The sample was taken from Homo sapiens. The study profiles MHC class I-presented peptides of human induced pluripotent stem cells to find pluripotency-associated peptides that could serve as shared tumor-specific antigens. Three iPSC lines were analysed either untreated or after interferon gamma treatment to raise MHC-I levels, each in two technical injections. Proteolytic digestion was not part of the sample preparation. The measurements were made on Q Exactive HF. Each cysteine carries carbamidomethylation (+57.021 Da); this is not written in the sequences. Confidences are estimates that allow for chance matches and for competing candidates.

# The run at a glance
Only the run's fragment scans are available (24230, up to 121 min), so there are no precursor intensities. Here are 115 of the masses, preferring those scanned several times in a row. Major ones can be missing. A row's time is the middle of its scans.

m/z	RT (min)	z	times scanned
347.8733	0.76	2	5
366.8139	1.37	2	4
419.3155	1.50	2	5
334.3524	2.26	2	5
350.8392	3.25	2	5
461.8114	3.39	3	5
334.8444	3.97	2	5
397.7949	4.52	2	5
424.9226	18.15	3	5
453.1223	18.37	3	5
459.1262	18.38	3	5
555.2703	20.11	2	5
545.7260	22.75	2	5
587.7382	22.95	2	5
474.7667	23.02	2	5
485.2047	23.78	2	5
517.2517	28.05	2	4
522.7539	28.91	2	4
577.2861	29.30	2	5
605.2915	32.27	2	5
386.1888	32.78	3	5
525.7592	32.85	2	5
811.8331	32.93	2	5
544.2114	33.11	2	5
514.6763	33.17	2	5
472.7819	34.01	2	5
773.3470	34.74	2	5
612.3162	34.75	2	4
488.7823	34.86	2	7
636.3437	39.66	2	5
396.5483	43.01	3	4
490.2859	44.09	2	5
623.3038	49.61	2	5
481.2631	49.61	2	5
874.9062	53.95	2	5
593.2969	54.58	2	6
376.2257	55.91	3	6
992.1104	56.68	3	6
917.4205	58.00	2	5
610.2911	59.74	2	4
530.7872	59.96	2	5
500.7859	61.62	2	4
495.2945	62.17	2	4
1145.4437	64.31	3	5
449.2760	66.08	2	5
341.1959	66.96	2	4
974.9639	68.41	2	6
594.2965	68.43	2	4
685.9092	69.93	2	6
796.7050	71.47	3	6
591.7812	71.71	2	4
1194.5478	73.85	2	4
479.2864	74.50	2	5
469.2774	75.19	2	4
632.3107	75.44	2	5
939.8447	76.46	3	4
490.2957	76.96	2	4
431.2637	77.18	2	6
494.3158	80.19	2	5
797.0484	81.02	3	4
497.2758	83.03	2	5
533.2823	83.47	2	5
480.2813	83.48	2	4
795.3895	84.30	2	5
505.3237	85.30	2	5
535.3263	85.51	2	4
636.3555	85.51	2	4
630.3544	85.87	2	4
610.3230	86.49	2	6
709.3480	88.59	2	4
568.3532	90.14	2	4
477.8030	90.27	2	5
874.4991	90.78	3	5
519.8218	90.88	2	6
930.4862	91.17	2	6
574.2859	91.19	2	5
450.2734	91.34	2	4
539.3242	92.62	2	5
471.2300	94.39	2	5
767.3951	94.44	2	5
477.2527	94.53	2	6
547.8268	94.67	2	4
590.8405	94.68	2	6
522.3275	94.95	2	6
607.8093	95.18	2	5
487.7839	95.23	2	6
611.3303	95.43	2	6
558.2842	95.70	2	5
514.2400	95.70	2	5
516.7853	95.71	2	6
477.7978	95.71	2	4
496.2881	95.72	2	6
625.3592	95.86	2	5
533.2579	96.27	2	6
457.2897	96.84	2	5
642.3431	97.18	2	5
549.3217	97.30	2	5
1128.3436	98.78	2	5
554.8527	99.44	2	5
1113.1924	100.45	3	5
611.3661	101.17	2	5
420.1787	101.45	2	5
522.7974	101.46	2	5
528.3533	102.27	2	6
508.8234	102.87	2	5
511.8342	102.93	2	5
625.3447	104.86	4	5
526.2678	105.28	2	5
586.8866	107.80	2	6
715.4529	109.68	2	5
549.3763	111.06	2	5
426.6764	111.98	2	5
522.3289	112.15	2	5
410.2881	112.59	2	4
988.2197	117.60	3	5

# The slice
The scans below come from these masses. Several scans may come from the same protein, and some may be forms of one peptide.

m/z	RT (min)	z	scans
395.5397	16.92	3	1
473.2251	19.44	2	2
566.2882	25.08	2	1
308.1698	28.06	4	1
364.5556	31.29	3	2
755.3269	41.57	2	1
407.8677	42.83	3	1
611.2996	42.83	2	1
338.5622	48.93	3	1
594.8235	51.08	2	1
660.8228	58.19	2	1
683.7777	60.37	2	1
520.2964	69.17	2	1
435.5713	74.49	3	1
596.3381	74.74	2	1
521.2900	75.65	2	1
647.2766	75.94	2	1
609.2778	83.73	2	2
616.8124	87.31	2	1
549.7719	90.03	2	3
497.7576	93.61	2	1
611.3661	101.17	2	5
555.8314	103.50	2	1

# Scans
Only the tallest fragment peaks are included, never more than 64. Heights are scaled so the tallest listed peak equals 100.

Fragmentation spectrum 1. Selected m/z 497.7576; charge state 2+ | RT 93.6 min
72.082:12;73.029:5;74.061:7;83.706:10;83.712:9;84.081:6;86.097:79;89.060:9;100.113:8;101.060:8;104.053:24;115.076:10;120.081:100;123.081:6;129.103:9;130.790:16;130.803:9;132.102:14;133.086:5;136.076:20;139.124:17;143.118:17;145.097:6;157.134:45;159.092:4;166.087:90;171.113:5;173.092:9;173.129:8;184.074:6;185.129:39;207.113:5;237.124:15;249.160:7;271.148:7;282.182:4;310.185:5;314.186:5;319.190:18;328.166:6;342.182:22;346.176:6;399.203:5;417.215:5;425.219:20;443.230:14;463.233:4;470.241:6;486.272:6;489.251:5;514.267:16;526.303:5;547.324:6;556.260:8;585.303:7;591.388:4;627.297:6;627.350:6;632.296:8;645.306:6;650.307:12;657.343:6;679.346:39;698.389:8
Peak labels: 120.081 [immonium F], 166.087 [y1], 86.097 [immonium L/I], 157.134 [a2], 679.346 [y6], 185.129 [b2], 104.053 [immonium M], 342.182 [internal PPF], 514.267 [internal PPFTA], 237.124 [y2], 443.230 [internal PPFT], 173.092 [internal TA], 74.061 [immonium T], 657.343 [b6], 346.176 [internal PFT], 328.166 [internal PFT-18], 145.097 [internal TA-28], 417.215 [internal PFTA]
Best match: ALMPPFTAF (confident)
Source protein: Serine/threonine-protein kinase Nek2 (NEK2, P51955)

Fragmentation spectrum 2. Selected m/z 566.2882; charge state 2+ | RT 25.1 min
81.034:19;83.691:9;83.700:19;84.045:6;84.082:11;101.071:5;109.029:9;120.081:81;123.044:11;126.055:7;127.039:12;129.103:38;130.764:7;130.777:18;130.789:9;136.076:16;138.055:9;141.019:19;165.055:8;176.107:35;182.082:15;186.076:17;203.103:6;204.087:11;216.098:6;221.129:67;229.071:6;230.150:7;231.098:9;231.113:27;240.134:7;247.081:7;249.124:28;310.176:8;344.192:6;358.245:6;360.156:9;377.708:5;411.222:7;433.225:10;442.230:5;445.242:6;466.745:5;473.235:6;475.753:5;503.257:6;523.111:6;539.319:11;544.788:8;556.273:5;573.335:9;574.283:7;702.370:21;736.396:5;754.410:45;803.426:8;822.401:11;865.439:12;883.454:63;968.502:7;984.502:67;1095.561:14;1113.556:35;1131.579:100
Peak labels: 120.081 [immonium F], 221.129 [a2], 984.502 [y8], 883.454 [y7], 754.410 [y6], 249.124 [b2], 231.113 [b2-18], 136.076 [immonium Y], 182.082 [y1], 865.439 [y7-18], 822.401 [b7], 539.319 [y4], 84.082 [immonium K-17], 433.225 [y7-18(2+)], 360.156 [b3-18], 231.098 [internal TE], 310.176 [y2], 230.150 [internal KT], 411.222 [y3], 203.103 [internal TE-28], 84.045 [immonium E-18], 445.242 [internal SQKT], 358.245 [internal KTK], 344.192 [internal SQK], 473.235 [internal ESQK], 216.098 [internal SQ], 475.753 [b8(2+)], 442.230 [y7(2+)], 377.708 [y6(2+)], 466.745 [b8-18(2+)], 736.396 [y6-18], 101.071 [immonium Q]
Best match: FTESQKTKY (confident)
Source protein: ATP-dependent RNA helicase DDX24 (DDX24, Q9GZR7)

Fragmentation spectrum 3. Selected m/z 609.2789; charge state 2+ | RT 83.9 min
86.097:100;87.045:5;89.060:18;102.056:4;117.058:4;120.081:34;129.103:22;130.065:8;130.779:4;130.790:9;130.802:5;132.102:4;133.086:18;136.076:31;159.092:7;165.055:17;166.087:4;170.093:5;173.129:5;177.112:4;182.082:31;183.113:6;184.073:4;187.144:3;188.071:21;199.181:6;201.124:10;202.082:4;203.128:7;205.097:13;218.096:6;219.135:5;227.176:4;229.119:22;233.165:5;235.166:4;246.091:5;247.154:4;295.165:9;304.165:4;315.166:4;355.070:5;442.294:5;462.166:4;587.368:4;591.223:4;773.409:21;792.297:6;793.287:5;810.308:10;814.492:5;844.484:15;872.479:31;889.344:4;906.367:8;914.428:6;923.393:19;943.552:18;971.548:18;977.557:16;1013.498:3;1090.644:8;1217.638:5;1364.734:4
Peak labels: 86.097 [immonium L/I], 120.081 [immonium F], 136.076 [immonium Y], 182.082 [y1], 923.393 [b8], 810.308 [b7], 295.165 [y2], 906.367 [b8-17], 218.096 [a2], 792.297 [b7-18], 246.091 [b2], 793.287 [b7-17], 462.166 [b4], 591.223 [b5-18], 315.166 [internal SNL]
Best match: NMDTFSNLLY (confident)
Source protein: Cell division cycle protein 23 homolog (CDC23, Q9UJX2)
Likely co-fragmented peptide: KLYNIWIRL/2 at m/z 609.87, with 132.102 [y1], 587.368 [y4], 814.492 [y6], 977.557 [y7], 1090.644 [y8]

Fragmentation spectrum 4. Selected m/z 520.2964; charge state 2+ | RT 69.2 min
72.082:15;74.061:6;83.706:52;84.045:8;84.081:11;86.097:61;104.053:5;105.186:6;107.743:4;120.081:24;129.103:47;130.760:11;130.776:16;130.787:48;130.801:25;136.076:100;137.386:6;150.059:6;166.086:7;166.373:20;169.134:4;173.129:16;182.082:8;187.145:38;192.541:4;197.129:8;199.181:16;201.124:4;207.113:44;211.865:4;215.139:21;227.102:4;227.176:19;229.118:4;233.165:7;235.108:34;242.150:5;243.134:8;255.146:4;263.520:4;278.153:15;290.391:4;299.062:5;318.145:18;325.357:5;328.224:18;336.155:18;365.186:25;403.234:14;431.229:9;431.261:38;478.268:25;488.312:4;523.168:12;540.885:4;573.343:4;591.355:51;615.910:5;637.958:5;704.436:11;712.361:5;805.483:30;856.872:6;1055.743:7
Peak labels: 136.076 [immonium Y], 86.097 [immonium L/I], 591.355 [y5], 207.113 [a2], 187.145 [internal TI-28], 235.108 [b2], 805.483 [y7], 365.186 [y3], 478.268 [y4], 215.139 [internal TI], 227.176 [internal II], 328.224 [internal TII], 336.155 [b3], 318.145 [b3-18], 199.181 [internal II-28], 173.129 [internal LS-28], 278.153 [y2], 704.436 [y6], 84.081 [immonium K-17], 431.229 [b4-18], 197.129 [internal TI-18], 150.059 [y1], 74.061 [immonium T], 104.053 [immonium M], 573.343 [y5-18], 201.124 [internal LS]
Best match: YATIILSKM (confident)
Source protein: Microsomal glutathione S-transferase 1 (MGST1, P10620)

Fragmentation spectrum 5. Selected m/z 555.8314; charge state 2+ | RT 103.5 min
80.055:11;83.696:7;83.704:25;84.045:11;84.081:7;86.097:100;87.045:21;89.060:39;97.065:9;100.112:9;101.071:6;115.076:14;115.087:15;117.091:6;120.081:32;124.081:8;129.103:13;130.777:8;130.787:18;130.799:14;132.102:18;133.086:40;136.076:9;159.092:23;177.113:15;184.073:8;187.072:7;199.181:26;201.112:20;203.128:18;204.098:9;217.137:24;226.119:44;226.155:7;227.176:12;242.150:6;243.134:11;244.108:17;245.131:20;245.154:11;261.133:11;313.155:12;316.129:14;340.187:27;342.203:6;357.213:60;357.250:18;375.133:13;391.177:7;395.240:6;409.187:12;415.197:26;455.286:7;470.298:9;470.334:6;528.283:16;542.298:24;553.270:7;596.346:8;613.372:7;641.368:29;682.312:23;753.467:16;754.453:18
Peak labels: 86.097 [immonium L/I], 357.213 [y3], 641.368 [b5], 340.187 [y3-17], 199.181 [a2], 415.197 [internal WEV], 542.298 [b4], 159.092 [immonium W], 754.453 [b6], 132.102 [y1], 528.283 [internal LWEV], 227.176 [b2], 84.045 [immonium E-18], 243.134 [y2-17], 470.298 [y4], 613.372 [a5], 342.203 [internal EVL], 242.150 [y2-18], 101.071 [immonium Q]
Best match: LLWEVLPQL (confident)
Source protein: Ras/Rap GTPase-activating protein SynGAP (SYNGAP1, Q96PV0)

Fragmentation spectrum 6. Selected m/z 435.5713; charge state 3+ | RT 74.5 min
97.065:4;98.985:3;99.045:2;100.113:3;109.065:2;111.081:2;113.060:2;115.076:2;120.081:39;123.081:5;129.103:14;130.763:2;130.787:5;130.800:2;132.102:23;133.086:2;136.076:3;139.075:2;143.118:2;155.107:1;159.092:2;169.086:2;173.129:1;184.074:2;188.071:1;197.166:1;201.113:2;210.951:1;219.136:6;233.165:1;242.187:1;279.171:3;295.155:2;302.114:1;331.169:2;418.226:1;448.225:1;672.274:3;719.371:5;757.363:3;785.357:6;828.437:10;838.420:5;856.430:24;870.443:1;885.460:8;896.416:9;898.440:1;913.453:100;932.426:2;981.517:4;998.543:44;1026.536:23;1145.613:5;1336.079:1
Peak labels: 913.453 [b8], 998.543 [a9], 120.081 [immonium F], 856.430 [b7], 132.102 [y1], 1026.536 [b9], 828.437 [a7], 896.416 [b8-17], 885.460 [a8], 838.420 [b7-18], 719.371 [b6], 279.171 [y2], 242.187 [b2], 448.225 [b8-18(2+)], 898.440 [y8-18]
Best match: KLFNESHGIFL (confident)
Source protein: Nuclear pore complex protein Nup85 (NUP85, Q9BW27)

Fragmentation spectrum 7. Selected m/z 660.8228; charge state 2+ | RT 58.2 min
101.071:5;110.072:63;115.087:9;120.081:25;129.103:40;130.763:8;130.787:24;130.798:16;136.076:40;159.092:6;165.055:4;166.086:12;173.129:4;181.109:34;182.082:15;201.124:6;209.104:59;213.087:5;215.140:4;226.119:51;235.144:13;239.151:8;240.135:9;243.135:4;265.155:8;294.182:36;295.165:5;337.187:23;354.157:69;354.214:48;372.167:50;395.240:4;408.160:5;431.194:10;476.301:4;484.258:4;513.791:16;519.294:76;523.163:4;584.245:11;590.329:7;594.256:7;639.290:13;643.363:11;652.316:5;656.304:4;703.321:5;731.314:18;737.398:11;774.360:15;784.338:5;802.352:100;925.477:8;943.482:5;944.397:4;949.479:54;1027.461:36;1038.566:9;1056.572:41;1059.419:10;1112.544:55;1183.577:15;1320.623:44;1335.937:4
Peak labels: 802.352 [b7], 519.294 [y4], 354.157 [b3-18], 110.072 [immonium H], 209.104 [b2], 1112.544 [y9], 949.479 [y8], 226.119 [internal PQ], 372.167 [b3], 354.214 [internal PQK], 136.076 [immonium Y], 294.182 [y2], 1027.461 [b9], 181.109 [a2], 120.081 [immonium F], 731.314 [b6], 1183.577 [y10], 774.360 [a7], 166.086 [y1], 737.398 [y6], 584.245 [b5], 431.194 [internal PDFA], 590.329 [y5], 213.087 [internal PD], 703.321 [a6], 101.071 [immonium Q], 784.338 [b7-18], 652.316 [parent-17(2+)], 656.304 [internal PDFAPQ]
Best match: HAYPDFAPQKF (confident)
Source protein: Zinc fingers and homeoboxes protein 2 (ZHX2, Q9Y6X8)

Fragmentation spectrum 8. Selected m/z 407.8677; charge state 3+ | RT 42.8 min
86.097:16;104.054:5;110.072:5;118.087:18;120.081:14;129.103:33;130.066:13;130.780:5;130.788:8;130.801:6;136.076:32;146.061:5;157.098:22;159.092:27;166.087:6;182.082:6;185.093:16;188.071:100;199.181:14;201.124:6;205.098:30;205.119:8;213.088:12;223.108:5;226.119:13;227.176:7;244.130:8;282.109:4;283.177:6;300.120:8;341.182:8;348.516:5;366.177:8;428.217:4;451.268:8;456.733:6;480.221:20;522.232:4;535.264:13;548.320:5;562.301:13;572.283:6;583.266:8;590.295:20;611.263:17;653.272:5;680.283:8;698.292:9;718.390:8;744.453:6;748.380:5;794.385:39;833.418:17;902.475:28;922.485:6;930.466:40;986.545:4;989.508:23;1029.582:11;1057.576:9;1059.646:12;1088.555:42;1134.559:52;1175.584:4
Peak labels: 1134.559 [y10], 794.385 [y7], 136.076 [immonium Y], 205.098 [y1], 159.092 [immonium W], 157.098 [a2], 590.295 [internal PGKGSY], 185.093 [b2], 341.182 [internal PDK], 300.120 [b3], 283.177 [internal KPG], 922.485 [y8], 428.217 [b4], 282.109 [b3-18]
Best match: SPDKPGKGSYW (confident)
Source protein: Hepatocyte nuclear factor 3-alpha (FOXA1, P55317) (or a close relative)

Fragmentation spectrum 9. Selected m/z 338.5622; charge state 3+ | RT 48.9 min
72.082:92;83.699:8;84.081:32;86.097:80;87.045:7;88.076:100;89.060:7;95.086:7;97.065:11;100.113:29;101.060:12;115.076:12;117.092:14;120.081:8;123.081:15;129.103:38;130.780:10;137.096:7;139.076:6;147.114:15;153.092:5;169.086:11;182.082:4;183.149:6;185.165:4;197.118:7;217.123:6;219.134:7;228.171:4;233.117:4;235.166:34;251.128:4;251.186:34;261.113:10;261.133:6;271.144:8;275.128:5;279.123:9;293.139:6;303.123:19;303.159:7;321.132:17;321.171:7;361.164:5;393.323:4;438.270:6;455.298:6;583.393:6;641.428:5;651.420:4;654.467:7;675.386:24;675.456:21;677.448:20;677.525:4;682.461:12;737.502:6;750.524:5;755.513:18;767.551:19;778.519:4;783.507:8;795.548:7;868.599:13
Peak labels: 72.082 [immonium V], 86.097 [immonium L/I], 84.081 [immonium K-17], 767.551 [a7], 682.461 [b6], 219.134 [y2], 795.548 [b7], 654.467 [a6], 583.393 [b5], 455.298 [b4], 438.270 [b4-17], 228.171 [b2], 778.519 [b7-17]
Best match: KVLNKVITV (confident)
Source protein: WASH complex subunit 4 (WASHC4, Q2M389)

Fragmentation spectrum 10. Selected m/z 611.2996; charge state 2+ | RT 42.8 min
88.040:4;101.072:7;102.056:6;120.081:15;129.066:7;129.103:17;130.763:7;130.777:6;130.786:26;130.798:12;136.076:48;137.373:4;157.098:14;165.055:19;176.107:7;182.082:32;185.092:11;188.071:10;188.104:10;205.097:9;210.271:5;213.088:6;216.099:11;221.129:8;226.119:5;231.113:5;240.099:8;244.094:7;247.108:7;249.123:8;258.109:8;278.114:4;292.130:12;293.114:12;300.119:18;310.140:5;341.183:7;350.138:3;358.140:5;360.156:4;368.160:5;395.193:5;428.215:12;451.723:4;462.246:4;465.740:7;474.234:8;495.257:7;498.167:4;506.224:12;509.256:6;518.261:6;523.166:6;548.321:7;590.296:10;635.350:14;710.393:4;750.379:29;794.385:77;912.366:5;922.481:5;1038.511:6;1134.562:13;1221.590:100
Same neutral mass as scan 8, at another charge and at about the same time. Recurring here: scan 8's b2, b3, b4, y1, y7, y8 and y10.
Peak labels: 1221.590 [parent], 794.385 [y7], 136.076 [immonium Y], 750.379 [b8-17], 300.119 [b3], 157.098 [a2], 1134.562 [y10], 428.215 [b4], 185.092 [b2], 590.296 [internal PGKGSY], 205.097 [y1], 341.183 [internal PDK], 495.257 [internal PDKPG], 509.256 [b10(2+)], 368.160 [y2], 922.481 [y8], 88.040 [immonium D]
Best match: SPDKPGKGSYW (confident)
Source protein: Hepatocyte nuclear factor 3-alpha (FOXA1, P55317) (or a close relative)

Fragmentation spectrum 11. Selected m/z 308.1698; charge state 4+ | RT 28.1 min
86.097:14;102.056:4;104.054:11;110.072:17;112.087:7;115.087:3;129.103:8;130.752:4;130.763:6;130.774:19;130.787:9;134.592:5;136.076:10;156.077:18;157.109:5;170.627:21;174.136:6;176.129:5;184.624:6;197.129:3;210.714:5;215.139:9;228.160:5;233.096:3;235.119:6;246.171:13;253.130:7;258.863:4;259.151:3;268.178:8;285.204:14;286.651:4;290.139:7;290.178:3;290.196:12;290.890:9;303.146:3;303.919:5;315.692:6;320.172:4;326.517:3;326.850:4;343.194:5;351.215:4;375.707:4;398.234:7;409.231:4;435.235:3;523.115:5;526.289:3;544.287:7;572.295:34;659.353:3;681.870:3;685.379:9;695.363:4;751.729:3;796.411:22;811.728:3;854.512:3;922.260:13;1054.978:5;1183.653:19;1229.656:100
Peak labels: 1229.656 [parent], 572.295 [y4], 796.411 [y6-18], 156.077 [y1], 110.072 [immonium H], 285.204 [b2], 86.097 [immonium L/I], 104.054 [immonium M], 136.076 [immonium Y], 685.379 [y5], 268.178 [b2-17], 398.234 [b3-18], 112.087 [immonium R-17], 253.130 [y2], 235.119 [y2-18], 343.194 [y5(2+)], 134.592 [b2-17(2+)], 102.056 [immonium E], 286.651 [y4(2+)], 409.231 [y3], 326.517 [b7(3+)]
Best match: RKMEIYRPH (confident)
Source protein: Histone deacetylase 2 (HDAC2, Q92769) (or a close relative)

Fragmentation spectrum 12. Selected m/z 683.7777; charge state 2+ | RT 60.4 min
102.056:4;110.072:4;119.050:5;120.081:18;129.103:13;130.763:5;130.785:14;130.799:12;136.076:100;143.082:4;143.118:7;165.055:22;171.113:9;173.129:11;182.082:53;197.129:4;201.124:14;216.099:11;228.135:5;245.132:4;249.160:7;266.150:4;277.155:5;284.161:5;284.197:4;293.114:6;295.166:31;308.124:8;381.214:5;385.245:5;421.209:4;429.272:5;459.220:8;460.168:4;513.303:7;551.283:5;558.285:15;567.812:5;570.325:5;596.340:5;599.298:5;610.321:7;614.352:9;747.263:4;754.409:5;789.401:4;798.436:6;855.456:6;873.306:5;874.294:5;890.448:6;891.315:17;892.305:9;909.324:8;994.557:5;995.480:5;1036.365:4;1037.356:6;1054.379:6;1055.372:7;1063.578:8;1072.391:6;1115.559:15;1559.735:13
Peak labels: 136.076 [immonium Y], 182.082 [y1], 295.166 [y2], 891.315 [b9-18], 216.099 [b2], 892.305 [b9-17], 909.324 [b9], 308.124 [internal SGY], 1055.372 [b10-17], 1054.379 [b10-18], 1072.391 [b10], 277.155 [y2-18], 102.056 [immonium E], 747.263 [b7-18], 421.209 [internal SGYL], 460.168 [b4]
Best match: NTEDSSMSGYLY (fairly confident)
Source protein: FYVE, RhoGEF and PH domain-containing protein 6 (FGD6, Q6ZV73)

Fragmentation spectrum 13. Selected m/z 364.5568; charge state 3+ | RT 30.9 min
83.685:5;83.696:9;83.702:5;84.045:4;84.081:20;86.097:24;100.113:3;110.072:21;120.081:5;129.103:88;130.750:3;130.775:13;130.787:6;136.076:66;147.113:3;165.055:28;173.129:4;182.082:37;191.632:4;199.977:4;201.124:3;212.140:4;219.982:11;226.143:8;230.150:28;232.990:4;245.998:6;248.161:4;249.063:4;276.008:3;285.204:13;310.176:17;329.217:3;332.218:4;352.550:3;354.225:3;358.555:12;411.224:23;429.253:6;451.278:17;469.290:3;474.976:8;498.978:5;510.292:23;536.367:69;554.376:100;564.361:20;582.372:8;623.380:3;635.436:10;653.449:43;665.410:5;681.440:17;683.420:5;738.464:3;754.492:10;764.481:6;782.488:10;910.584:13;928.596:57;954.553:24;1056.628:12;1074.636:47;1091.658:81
Peak labels: 554.376 [a5], 1091.658 [parent], 136.076 [immonium Y], 653.449 [a6], 182.082 [y1], 86.097 [immonium L/I], 510.292 [y4], 411.224 [y3], 84.081 [immonium K-17], 564.361 [b5-18], 681.440 [b6], 451.278 [b4-18], 310.176 [y2], 910.584 [b8], 285.204 [b2], 358.555 [parent-18(3+)], 754.492 [a7], 782.488 [b7], 226.143 [b4-18(2+)], 582.372 [b5], 764.481 [b7-18], 191.632 [b3(2+)], 332.218 [b6-18(2+)], 469.290 [b4], 329.217 [internal VTK], 623.380 [y5]
Best match: RKPSIVTKY (confident)
Source protein: Transcriptional regulator ATRX (ATRX, P46100)

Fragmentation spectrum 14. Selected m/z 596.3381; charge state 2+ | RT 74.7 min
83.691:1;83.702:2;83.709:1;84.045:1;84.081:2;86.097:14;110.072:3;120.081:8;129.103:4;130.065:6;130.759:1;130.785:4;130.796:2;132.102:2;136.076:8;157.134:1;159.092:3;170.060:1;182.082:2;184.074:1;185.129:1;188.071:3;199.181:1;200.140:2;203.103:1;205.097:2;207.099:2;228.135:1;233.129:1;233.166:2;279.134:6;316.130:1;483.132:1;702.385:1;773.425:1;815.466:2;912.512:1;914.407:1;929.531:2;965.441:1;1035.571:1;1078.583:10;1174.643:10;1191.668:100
Peak labels: no assignments
Best match: unassigned

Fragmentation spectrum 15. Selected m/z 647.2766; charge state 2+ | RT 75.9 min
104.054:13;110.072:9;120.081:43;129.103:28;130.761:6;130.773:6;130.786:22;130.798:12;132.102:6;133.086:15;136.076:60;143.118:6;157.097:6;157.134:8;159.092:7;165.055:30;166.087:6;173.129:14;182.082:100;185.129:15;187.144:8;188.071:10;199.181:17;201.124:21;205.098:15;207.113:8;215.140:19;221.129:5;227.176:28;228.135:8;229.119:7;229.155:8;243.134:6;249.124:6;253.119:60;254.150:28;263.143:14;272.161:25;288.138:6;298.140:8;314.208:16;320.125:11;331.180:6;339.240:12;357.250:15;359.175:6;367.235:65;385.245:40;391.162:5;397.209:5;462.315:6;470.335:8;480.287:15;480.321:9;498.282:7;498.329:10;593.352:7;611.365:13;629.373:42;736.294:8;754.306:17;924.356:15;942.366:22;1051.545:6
Peak labels: 182.082 [y1], 136.076 [immonium Y], 253.119 [y2], 120.081 [immonium F], 942.366 [b9], 754.306 [b7], 924.356 [b9-18], 104.054 [immonium M], 320.125 [internal DGF], 228.135 [internal GVA], 736.294 [b7-18], 359.175 [internal AMGV], 288.138 [internal MGV], 249.124 [b2], 221.129 [a2], 391.162 [internal DGFA]
Best match: FTDDGFAMGVAY (fairly confident)
Source protein: WASH complex subunit 4 (WASHC4, Q2M389)

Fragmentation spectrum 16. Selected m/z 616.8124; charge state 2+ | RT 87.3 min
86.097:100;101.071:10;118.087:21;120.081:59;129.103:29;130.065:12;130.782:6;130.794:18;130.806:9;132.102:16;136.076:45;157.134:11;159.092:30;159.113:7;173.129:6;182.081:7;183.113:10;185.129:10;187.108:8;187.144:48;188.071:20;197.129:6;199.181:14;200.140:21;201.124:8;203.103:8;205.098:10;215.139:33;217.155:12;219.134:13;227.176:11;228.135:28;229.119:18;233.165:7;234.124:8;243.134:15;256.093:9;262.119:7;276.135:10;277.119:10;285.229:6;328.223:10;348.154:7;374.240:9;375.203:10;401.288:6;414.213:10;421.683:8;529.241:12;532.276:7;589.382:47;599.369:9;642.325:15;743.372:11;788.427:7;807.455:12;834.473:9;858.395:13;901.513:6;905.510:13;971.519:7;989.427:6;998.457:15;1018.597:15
Peak labels: 86.097 [immonium L/I], 159.092 [immonium W], 228.135 [b2], 118.087 [y1], 200.140 [a2], 998.457 [b9-18], 642.325 [b5], 858.395 [b7], 529.241 [b4], 217.155 [y2], 743.372 [b6], 414.213 [b3]
Best match: NLWDLTDASVV (confident)
Source protein: Galectin-3-binding protein (LGALS3BP, Q08380)

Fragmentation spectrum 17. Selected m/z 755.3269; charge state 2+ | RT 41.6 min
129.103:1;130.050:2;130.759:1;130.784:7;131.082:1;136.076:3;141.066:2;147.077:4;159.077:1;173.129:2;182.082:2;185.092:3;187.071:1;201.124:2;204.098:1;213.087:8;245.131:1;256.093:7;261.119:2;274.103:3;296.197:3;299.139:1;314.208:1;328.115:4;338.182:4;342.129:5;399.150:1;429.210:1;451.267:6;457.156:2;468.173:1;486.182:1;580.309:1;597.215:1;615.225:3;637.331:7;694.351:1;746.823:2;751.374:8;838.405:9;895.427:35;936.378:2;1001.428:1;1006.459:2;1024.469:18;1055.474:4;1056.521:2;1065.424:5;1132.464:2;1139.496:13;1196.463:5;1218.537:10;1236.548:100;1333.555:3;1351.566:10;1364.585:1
Peak labels: 1236.548 [y11], 895.427 [y8], 1024.469 [y9], 1139.496 [y10], 1351.566 [y12], 1218.537 [y11-18], 838.405 [y7], 213.087 [internal DP], 751.374 [y6], 637.331 [y5], 256.093 [b3-18], 451.267 [y3], 342.129 [internal PDE], 338.182 [y2], 328.115 [internal DPD], 136.076 [immonium Y], 615.225 [b6], 185.092 [internal DP-28], 274.103 [b3], 1333.555 [y12-18], 457.156 [internal DPDE], 141.066 [b2-18], 1006.459 [y9-18], 182.082 [y1], 597.215 [b6-18], 486.182 [b5], 187.071 [internal EG], 399.150 [internal PDEG], 580.309 [y4], 468.173 [b5-18], 131.082 [a2], 159.077 [b2]
Best match: ASDPDEGSNGELRY (confident)
Source protein: Protocadherin alpha-C2 (PCDHAC2, Q9Y5I4)

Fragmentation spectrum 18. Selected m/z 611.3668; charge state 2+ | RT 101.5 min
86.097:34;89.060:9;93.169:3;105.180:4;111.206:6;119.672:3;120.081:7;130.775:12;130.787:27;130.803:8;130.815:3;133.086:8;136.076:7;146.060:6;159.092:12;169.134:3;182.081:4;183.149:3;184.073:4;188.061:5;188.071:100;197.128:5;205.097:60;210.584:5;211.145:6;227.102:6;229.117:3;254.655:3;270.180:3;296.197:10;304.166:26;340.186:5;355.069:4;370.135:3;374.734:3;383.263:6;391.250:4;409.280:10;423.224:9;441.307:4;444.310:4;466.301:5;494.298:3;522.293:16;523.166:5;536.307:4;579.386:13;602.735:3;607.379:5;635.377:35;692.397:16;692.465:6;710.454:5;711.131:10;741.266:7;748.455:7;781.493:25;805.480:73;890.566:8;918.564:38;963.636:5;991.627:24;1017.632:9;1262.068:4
Peak labels: 805.480 [b8], 205.097 [y1], 918.564 [b9], 635.377 [b6], 86.097 [immonium L/I], 304.166 [y2], 522.293 [internal PEPVV], 579.386 [internal PVVIGI], 159.092 [immonium W], 296.197 [internal PVV], 409.280 [internal PVVI], 1017.632 [b10], 423.224 [internal PEPV], 890.566 [a9], 748.455 [b7], 227.102 [internal PE], 211.145 [b2], 383.263 [internal VIGI], 466.301 [internal PVVIG], 607.379 [a6], 340.186 [b3], 197.128 [internal PV], 536.307 [b5], 183.149 [a2], 270.180 [internal VIG], 169.134 [internal PV-28]
Best match: IPEPVVIGIVW (confident)
Source protein: eIF5-mimic protein 2 (BZW1, Q7L1Q6)

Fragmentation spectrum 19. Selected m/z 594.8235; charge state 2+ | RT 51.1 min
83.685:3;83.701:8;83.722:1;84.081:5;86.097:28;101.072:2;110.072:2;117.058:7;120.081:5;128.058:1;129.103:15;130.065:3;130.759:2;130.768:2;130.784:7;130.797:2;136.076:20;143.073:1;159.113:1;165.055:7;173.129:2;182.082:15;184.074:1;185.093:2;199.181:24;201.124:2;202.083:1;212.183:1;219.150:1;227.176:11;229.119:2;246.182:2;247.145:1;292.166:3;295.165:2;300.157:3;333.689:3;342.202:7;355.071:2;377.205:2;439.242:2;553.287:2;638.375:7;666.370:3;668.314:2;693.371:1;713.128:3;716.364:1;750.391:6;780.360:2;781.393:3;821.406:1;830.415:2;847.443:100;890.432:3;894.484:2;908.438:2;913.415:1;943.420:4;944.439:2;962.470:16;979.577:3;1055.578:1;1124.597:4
Peak labels: 847.443 [y7], 86.097 [immonium L/I], 199.181 [a2], 136.076 [immonium Y], 962.470 [y8], 182.082 [y1], 227.176 [b2], 342.202 [b3], 750.391 [y6], 666.370 [internal PGQRNI], 830.415 [y7-17], 894.484 [b8], 553.287 [internal PGQRN], 201.124 [internal LD-28], 229.119 [internal LD], 101.072 [immonium Q], 295.165 [y2], 439.242 [internal PGQR], 693.371 [y5]
Best match: LLDPGQRNIY (confident)
Source protein: Zinc finger protein 490 (ZNF490, Q9ULM2)

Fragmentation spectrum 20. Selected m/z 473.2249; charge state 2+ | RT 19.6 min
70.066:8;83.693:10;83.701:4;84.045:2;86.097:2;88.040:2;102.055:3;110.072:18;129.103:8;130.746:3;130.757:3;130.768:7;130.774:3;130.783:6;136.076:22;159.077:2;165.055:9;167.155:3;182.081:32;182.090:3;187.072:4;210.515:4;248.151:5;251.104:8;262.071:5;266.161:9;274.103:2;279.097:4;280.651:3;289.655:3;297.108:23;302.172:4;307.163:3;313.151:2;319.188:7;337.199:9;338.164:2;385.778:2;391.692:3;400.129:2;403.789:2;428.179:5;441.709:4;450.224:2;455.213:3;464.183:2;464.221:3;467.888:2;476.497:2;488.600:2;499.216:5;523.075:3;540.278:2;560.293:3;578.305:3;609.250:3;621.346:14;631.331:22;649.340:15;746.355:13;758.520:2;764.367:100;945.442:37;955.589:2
Peak labels: 764.367 [b8], 945.442 [parent], 182.081 [y1], 297.108 [y2], 631.331 [b7-18], 136.076 [immonium Y], 110.072 [immonium H], 649.340 [b7], 621.346 [a7], 746.355 [b8-18], 337.199 [b3], 266.161 [b2], 70.066 [immonium P], 319.188 [b3-18], 248.151 [b2-18], 428.179 [internal PGSAD], 279.097 [y2-18], 187.072 [internal AD], 578.305 [b6], 609.250 [y6], 289.655 [b6(2+)], 280.651 [b6-18(2+)], 464.221 [parent-18(2+)], 560.293 [b6-18], 159.077 [internal SA], 88.040 [immonium D], 313.151 [internal APGS], 274.103 [internal SAD]
Best match: HKAPGSADY (confident)
Source protein: Uncharacterized protein C6orf132 (C6orf132, Q5T0Z8)

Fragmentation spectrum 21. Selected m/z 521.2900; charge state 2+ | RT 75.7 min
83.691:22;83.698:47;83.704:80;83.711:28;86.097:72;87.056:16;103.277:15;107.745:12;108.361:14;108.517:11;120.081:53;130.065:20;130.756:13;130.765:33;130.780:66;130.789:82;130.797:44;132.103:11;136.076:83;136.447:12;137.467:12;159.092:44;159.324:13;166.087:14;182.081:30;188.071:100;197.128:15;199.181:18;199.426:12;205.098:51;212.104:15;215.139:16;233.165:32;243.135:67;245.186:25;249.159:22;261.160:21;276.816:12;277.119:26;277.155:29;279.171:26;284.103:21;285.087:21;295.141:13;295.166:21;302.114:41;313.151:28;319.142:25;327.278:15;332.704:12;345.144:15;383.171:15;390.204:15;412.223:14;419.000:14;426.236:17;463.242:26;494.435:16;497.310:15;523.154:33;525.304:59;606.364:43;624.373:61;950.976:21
Peak labels: 86.097 [immonium L/I], 624.373 [b6], 525.304 [b5], 205.098 [y1], 159.092 [immonium W], 606.364 [b6-18], 302.114 [y2-17], 313.151 [internal PNT], 319.142 [y2], 426.236 [internal PNTI], 87.056 [immonium N], 197.128 [b2], 497.310 [a5], 412.223 [b4], 295.141 [internal PNT-18]
Best match: VPNTIVVNW (confident)
Source protein: E3 SUMO-protein ligase PIAS3 (PIAS3, Q9Y6X2)

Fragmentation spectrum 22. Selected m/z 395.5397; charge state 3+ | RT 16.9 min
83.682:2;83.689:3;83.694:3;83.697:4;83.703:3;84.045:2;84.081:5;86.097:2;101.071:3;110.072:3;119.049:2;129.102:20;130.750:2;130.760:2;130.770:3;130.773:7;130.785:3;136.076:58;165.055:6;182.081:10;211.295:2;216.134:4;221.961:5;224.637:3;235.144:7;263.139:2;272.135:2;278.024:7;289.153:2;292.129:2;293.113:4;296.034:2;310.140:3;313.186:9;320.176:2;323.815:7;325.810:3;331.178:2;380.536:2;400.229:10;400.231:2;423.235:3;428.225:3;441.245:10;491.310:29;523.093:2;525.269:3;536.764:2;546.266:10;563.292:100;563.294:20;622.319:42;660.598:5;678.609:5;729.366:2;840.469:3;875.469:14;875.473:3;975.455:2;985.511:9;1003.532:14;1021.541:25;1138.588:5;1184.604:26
Peak labels: 136.076 [immonium Y], 622.319 [y5], 1184.604 [parent], 1021.541 [y8], 563.294 [b4], 1003.532 [b8], 441.245 [internal PSKQ], 182.081 [y1], 546.266 [b4-17], 313.186 [internal PSK], 84.081 [immonium K-17], 293.113 [y2-17], 224.637 [b3(2+)], 310.140 [y2], 875.473 [b7], 101.071 [immonium Q], 525.269 [y4], 263.139 [y4(2+)], 400.231 [internal KRD], 84.045 [immonium Q-17], 292.129 [y2-18], 729.366 [b6-18]
Best match: YKRDPSKQY (confident)
Source protein: Proliferation-associated protein 2G4 (PA2G4, Q9UQ80)

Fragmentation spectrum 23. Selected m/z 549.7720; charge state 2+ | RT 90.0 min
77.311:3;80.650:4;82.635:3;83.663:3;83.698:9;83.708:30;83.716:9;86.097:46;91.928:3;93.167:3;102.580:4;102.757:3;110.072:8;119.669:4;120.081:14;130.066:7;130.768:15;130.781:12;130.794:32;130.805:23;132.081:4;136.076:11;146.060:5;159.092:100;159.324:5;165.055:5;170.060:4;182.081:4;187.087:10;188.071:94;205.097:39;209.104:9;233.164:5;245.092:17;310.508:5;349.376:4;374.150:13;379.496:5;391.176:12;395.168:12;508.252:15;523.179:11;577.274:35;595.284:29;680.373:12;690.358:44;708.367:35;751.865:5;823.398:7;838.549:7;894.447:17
Peak labels: 159.092 [immonium W], 86.097 [immonium L/I], 690.358 [b7-18], 205.097 [y1], 577.274 [b6-18], 708.367 [b7], 595.284 [b6], 894.447 [b8], 508.252 [b5], 391.176 [y2], 395.168 [b4], 680.373 [a7], 187.087 [y1-18], 209.104 [b2], 110.072 [immonium H]
Best match: HAADLSLWW (confident)
Source protein: Solute carrier family 15 member 4 (SLC15A4, Q8N697)

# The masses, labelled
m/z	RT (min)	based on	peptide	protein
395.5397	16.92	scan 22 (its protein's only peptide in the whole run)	YKRDPSKQY	PA2G4 (rests on one peptide)
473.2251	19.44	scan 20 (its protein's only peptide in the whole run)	HKAPGSADY	C6orf132 (rests on one peptide)
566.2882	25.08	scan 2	FTESQKTKY	DDX24
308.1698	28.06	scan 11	RKMEIYRPH	HDAC2 (or a close relative)
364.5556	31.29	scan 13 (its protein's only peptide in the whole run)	RKPSIVTKY	ATRX (rests on one peptide)
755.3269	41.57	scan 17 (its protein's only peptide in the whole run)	ASDPDEGSNGELRY	PCDHAC2 (rests on one peptide)
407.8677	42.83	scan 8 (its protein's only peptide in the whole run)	SPDKPGKGSYW	FOXA1 (or a close relative) (rests on one peptide)
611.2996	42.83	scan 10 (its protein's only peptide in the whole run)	SPDKPGKGSYW	FOXA1 (or a close relative) (rests on one peptide)
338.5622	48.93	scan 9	KVLNKVITV	WASHC4
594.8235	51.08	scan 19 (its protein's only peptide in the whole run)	LLDPGQRNIY	ZNF490 (rests on one peptide)
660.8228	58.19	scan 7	HAYPDFAPQKF	ZHX2
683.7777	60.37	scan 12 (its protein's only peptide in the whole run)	NTEDSSMSGYLY	FGD6 (rests on one peptide)
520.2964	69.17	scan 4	YATIILSKM	MGST1
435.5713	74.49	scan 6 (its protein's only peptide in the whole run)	KLFNESHGIFL	NUP85 (rests on one peptide)
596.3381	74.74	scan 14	unknown	-
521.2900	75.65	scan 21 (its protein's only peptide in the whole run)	VPNTIVVNW	PIAS3 (rests on one peptide)
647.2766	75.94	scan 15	FTDDGFAMGVAY	WASHC4
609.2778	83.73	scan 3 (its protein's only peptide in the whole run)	NMDTFSNLLY	CDC23 (rests on one peptide)
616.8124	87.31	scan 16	NLWDLTDASVV	LGALS3BP
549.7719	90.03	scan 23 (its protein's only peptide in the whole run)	HAADLSLWW	SLC15A4 (rests on one peptide)
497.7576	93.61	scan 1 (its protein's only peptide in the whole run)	ALMPPFTAF	NEK2 (rests on one peptide)
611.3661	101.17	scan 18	IPEPVVIGIVW	BZW1
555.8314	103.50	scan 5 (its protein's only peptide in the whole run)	LLWEVLPQL	SYNGAP1 (rests on one peptide)

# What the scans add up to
- Scans 9 and 15: 2 peptides of WASH complex subunit 4 (WASHC4, Q2M389). These scans cover residues 85-93 and 1045-1056 of its 1173 residues.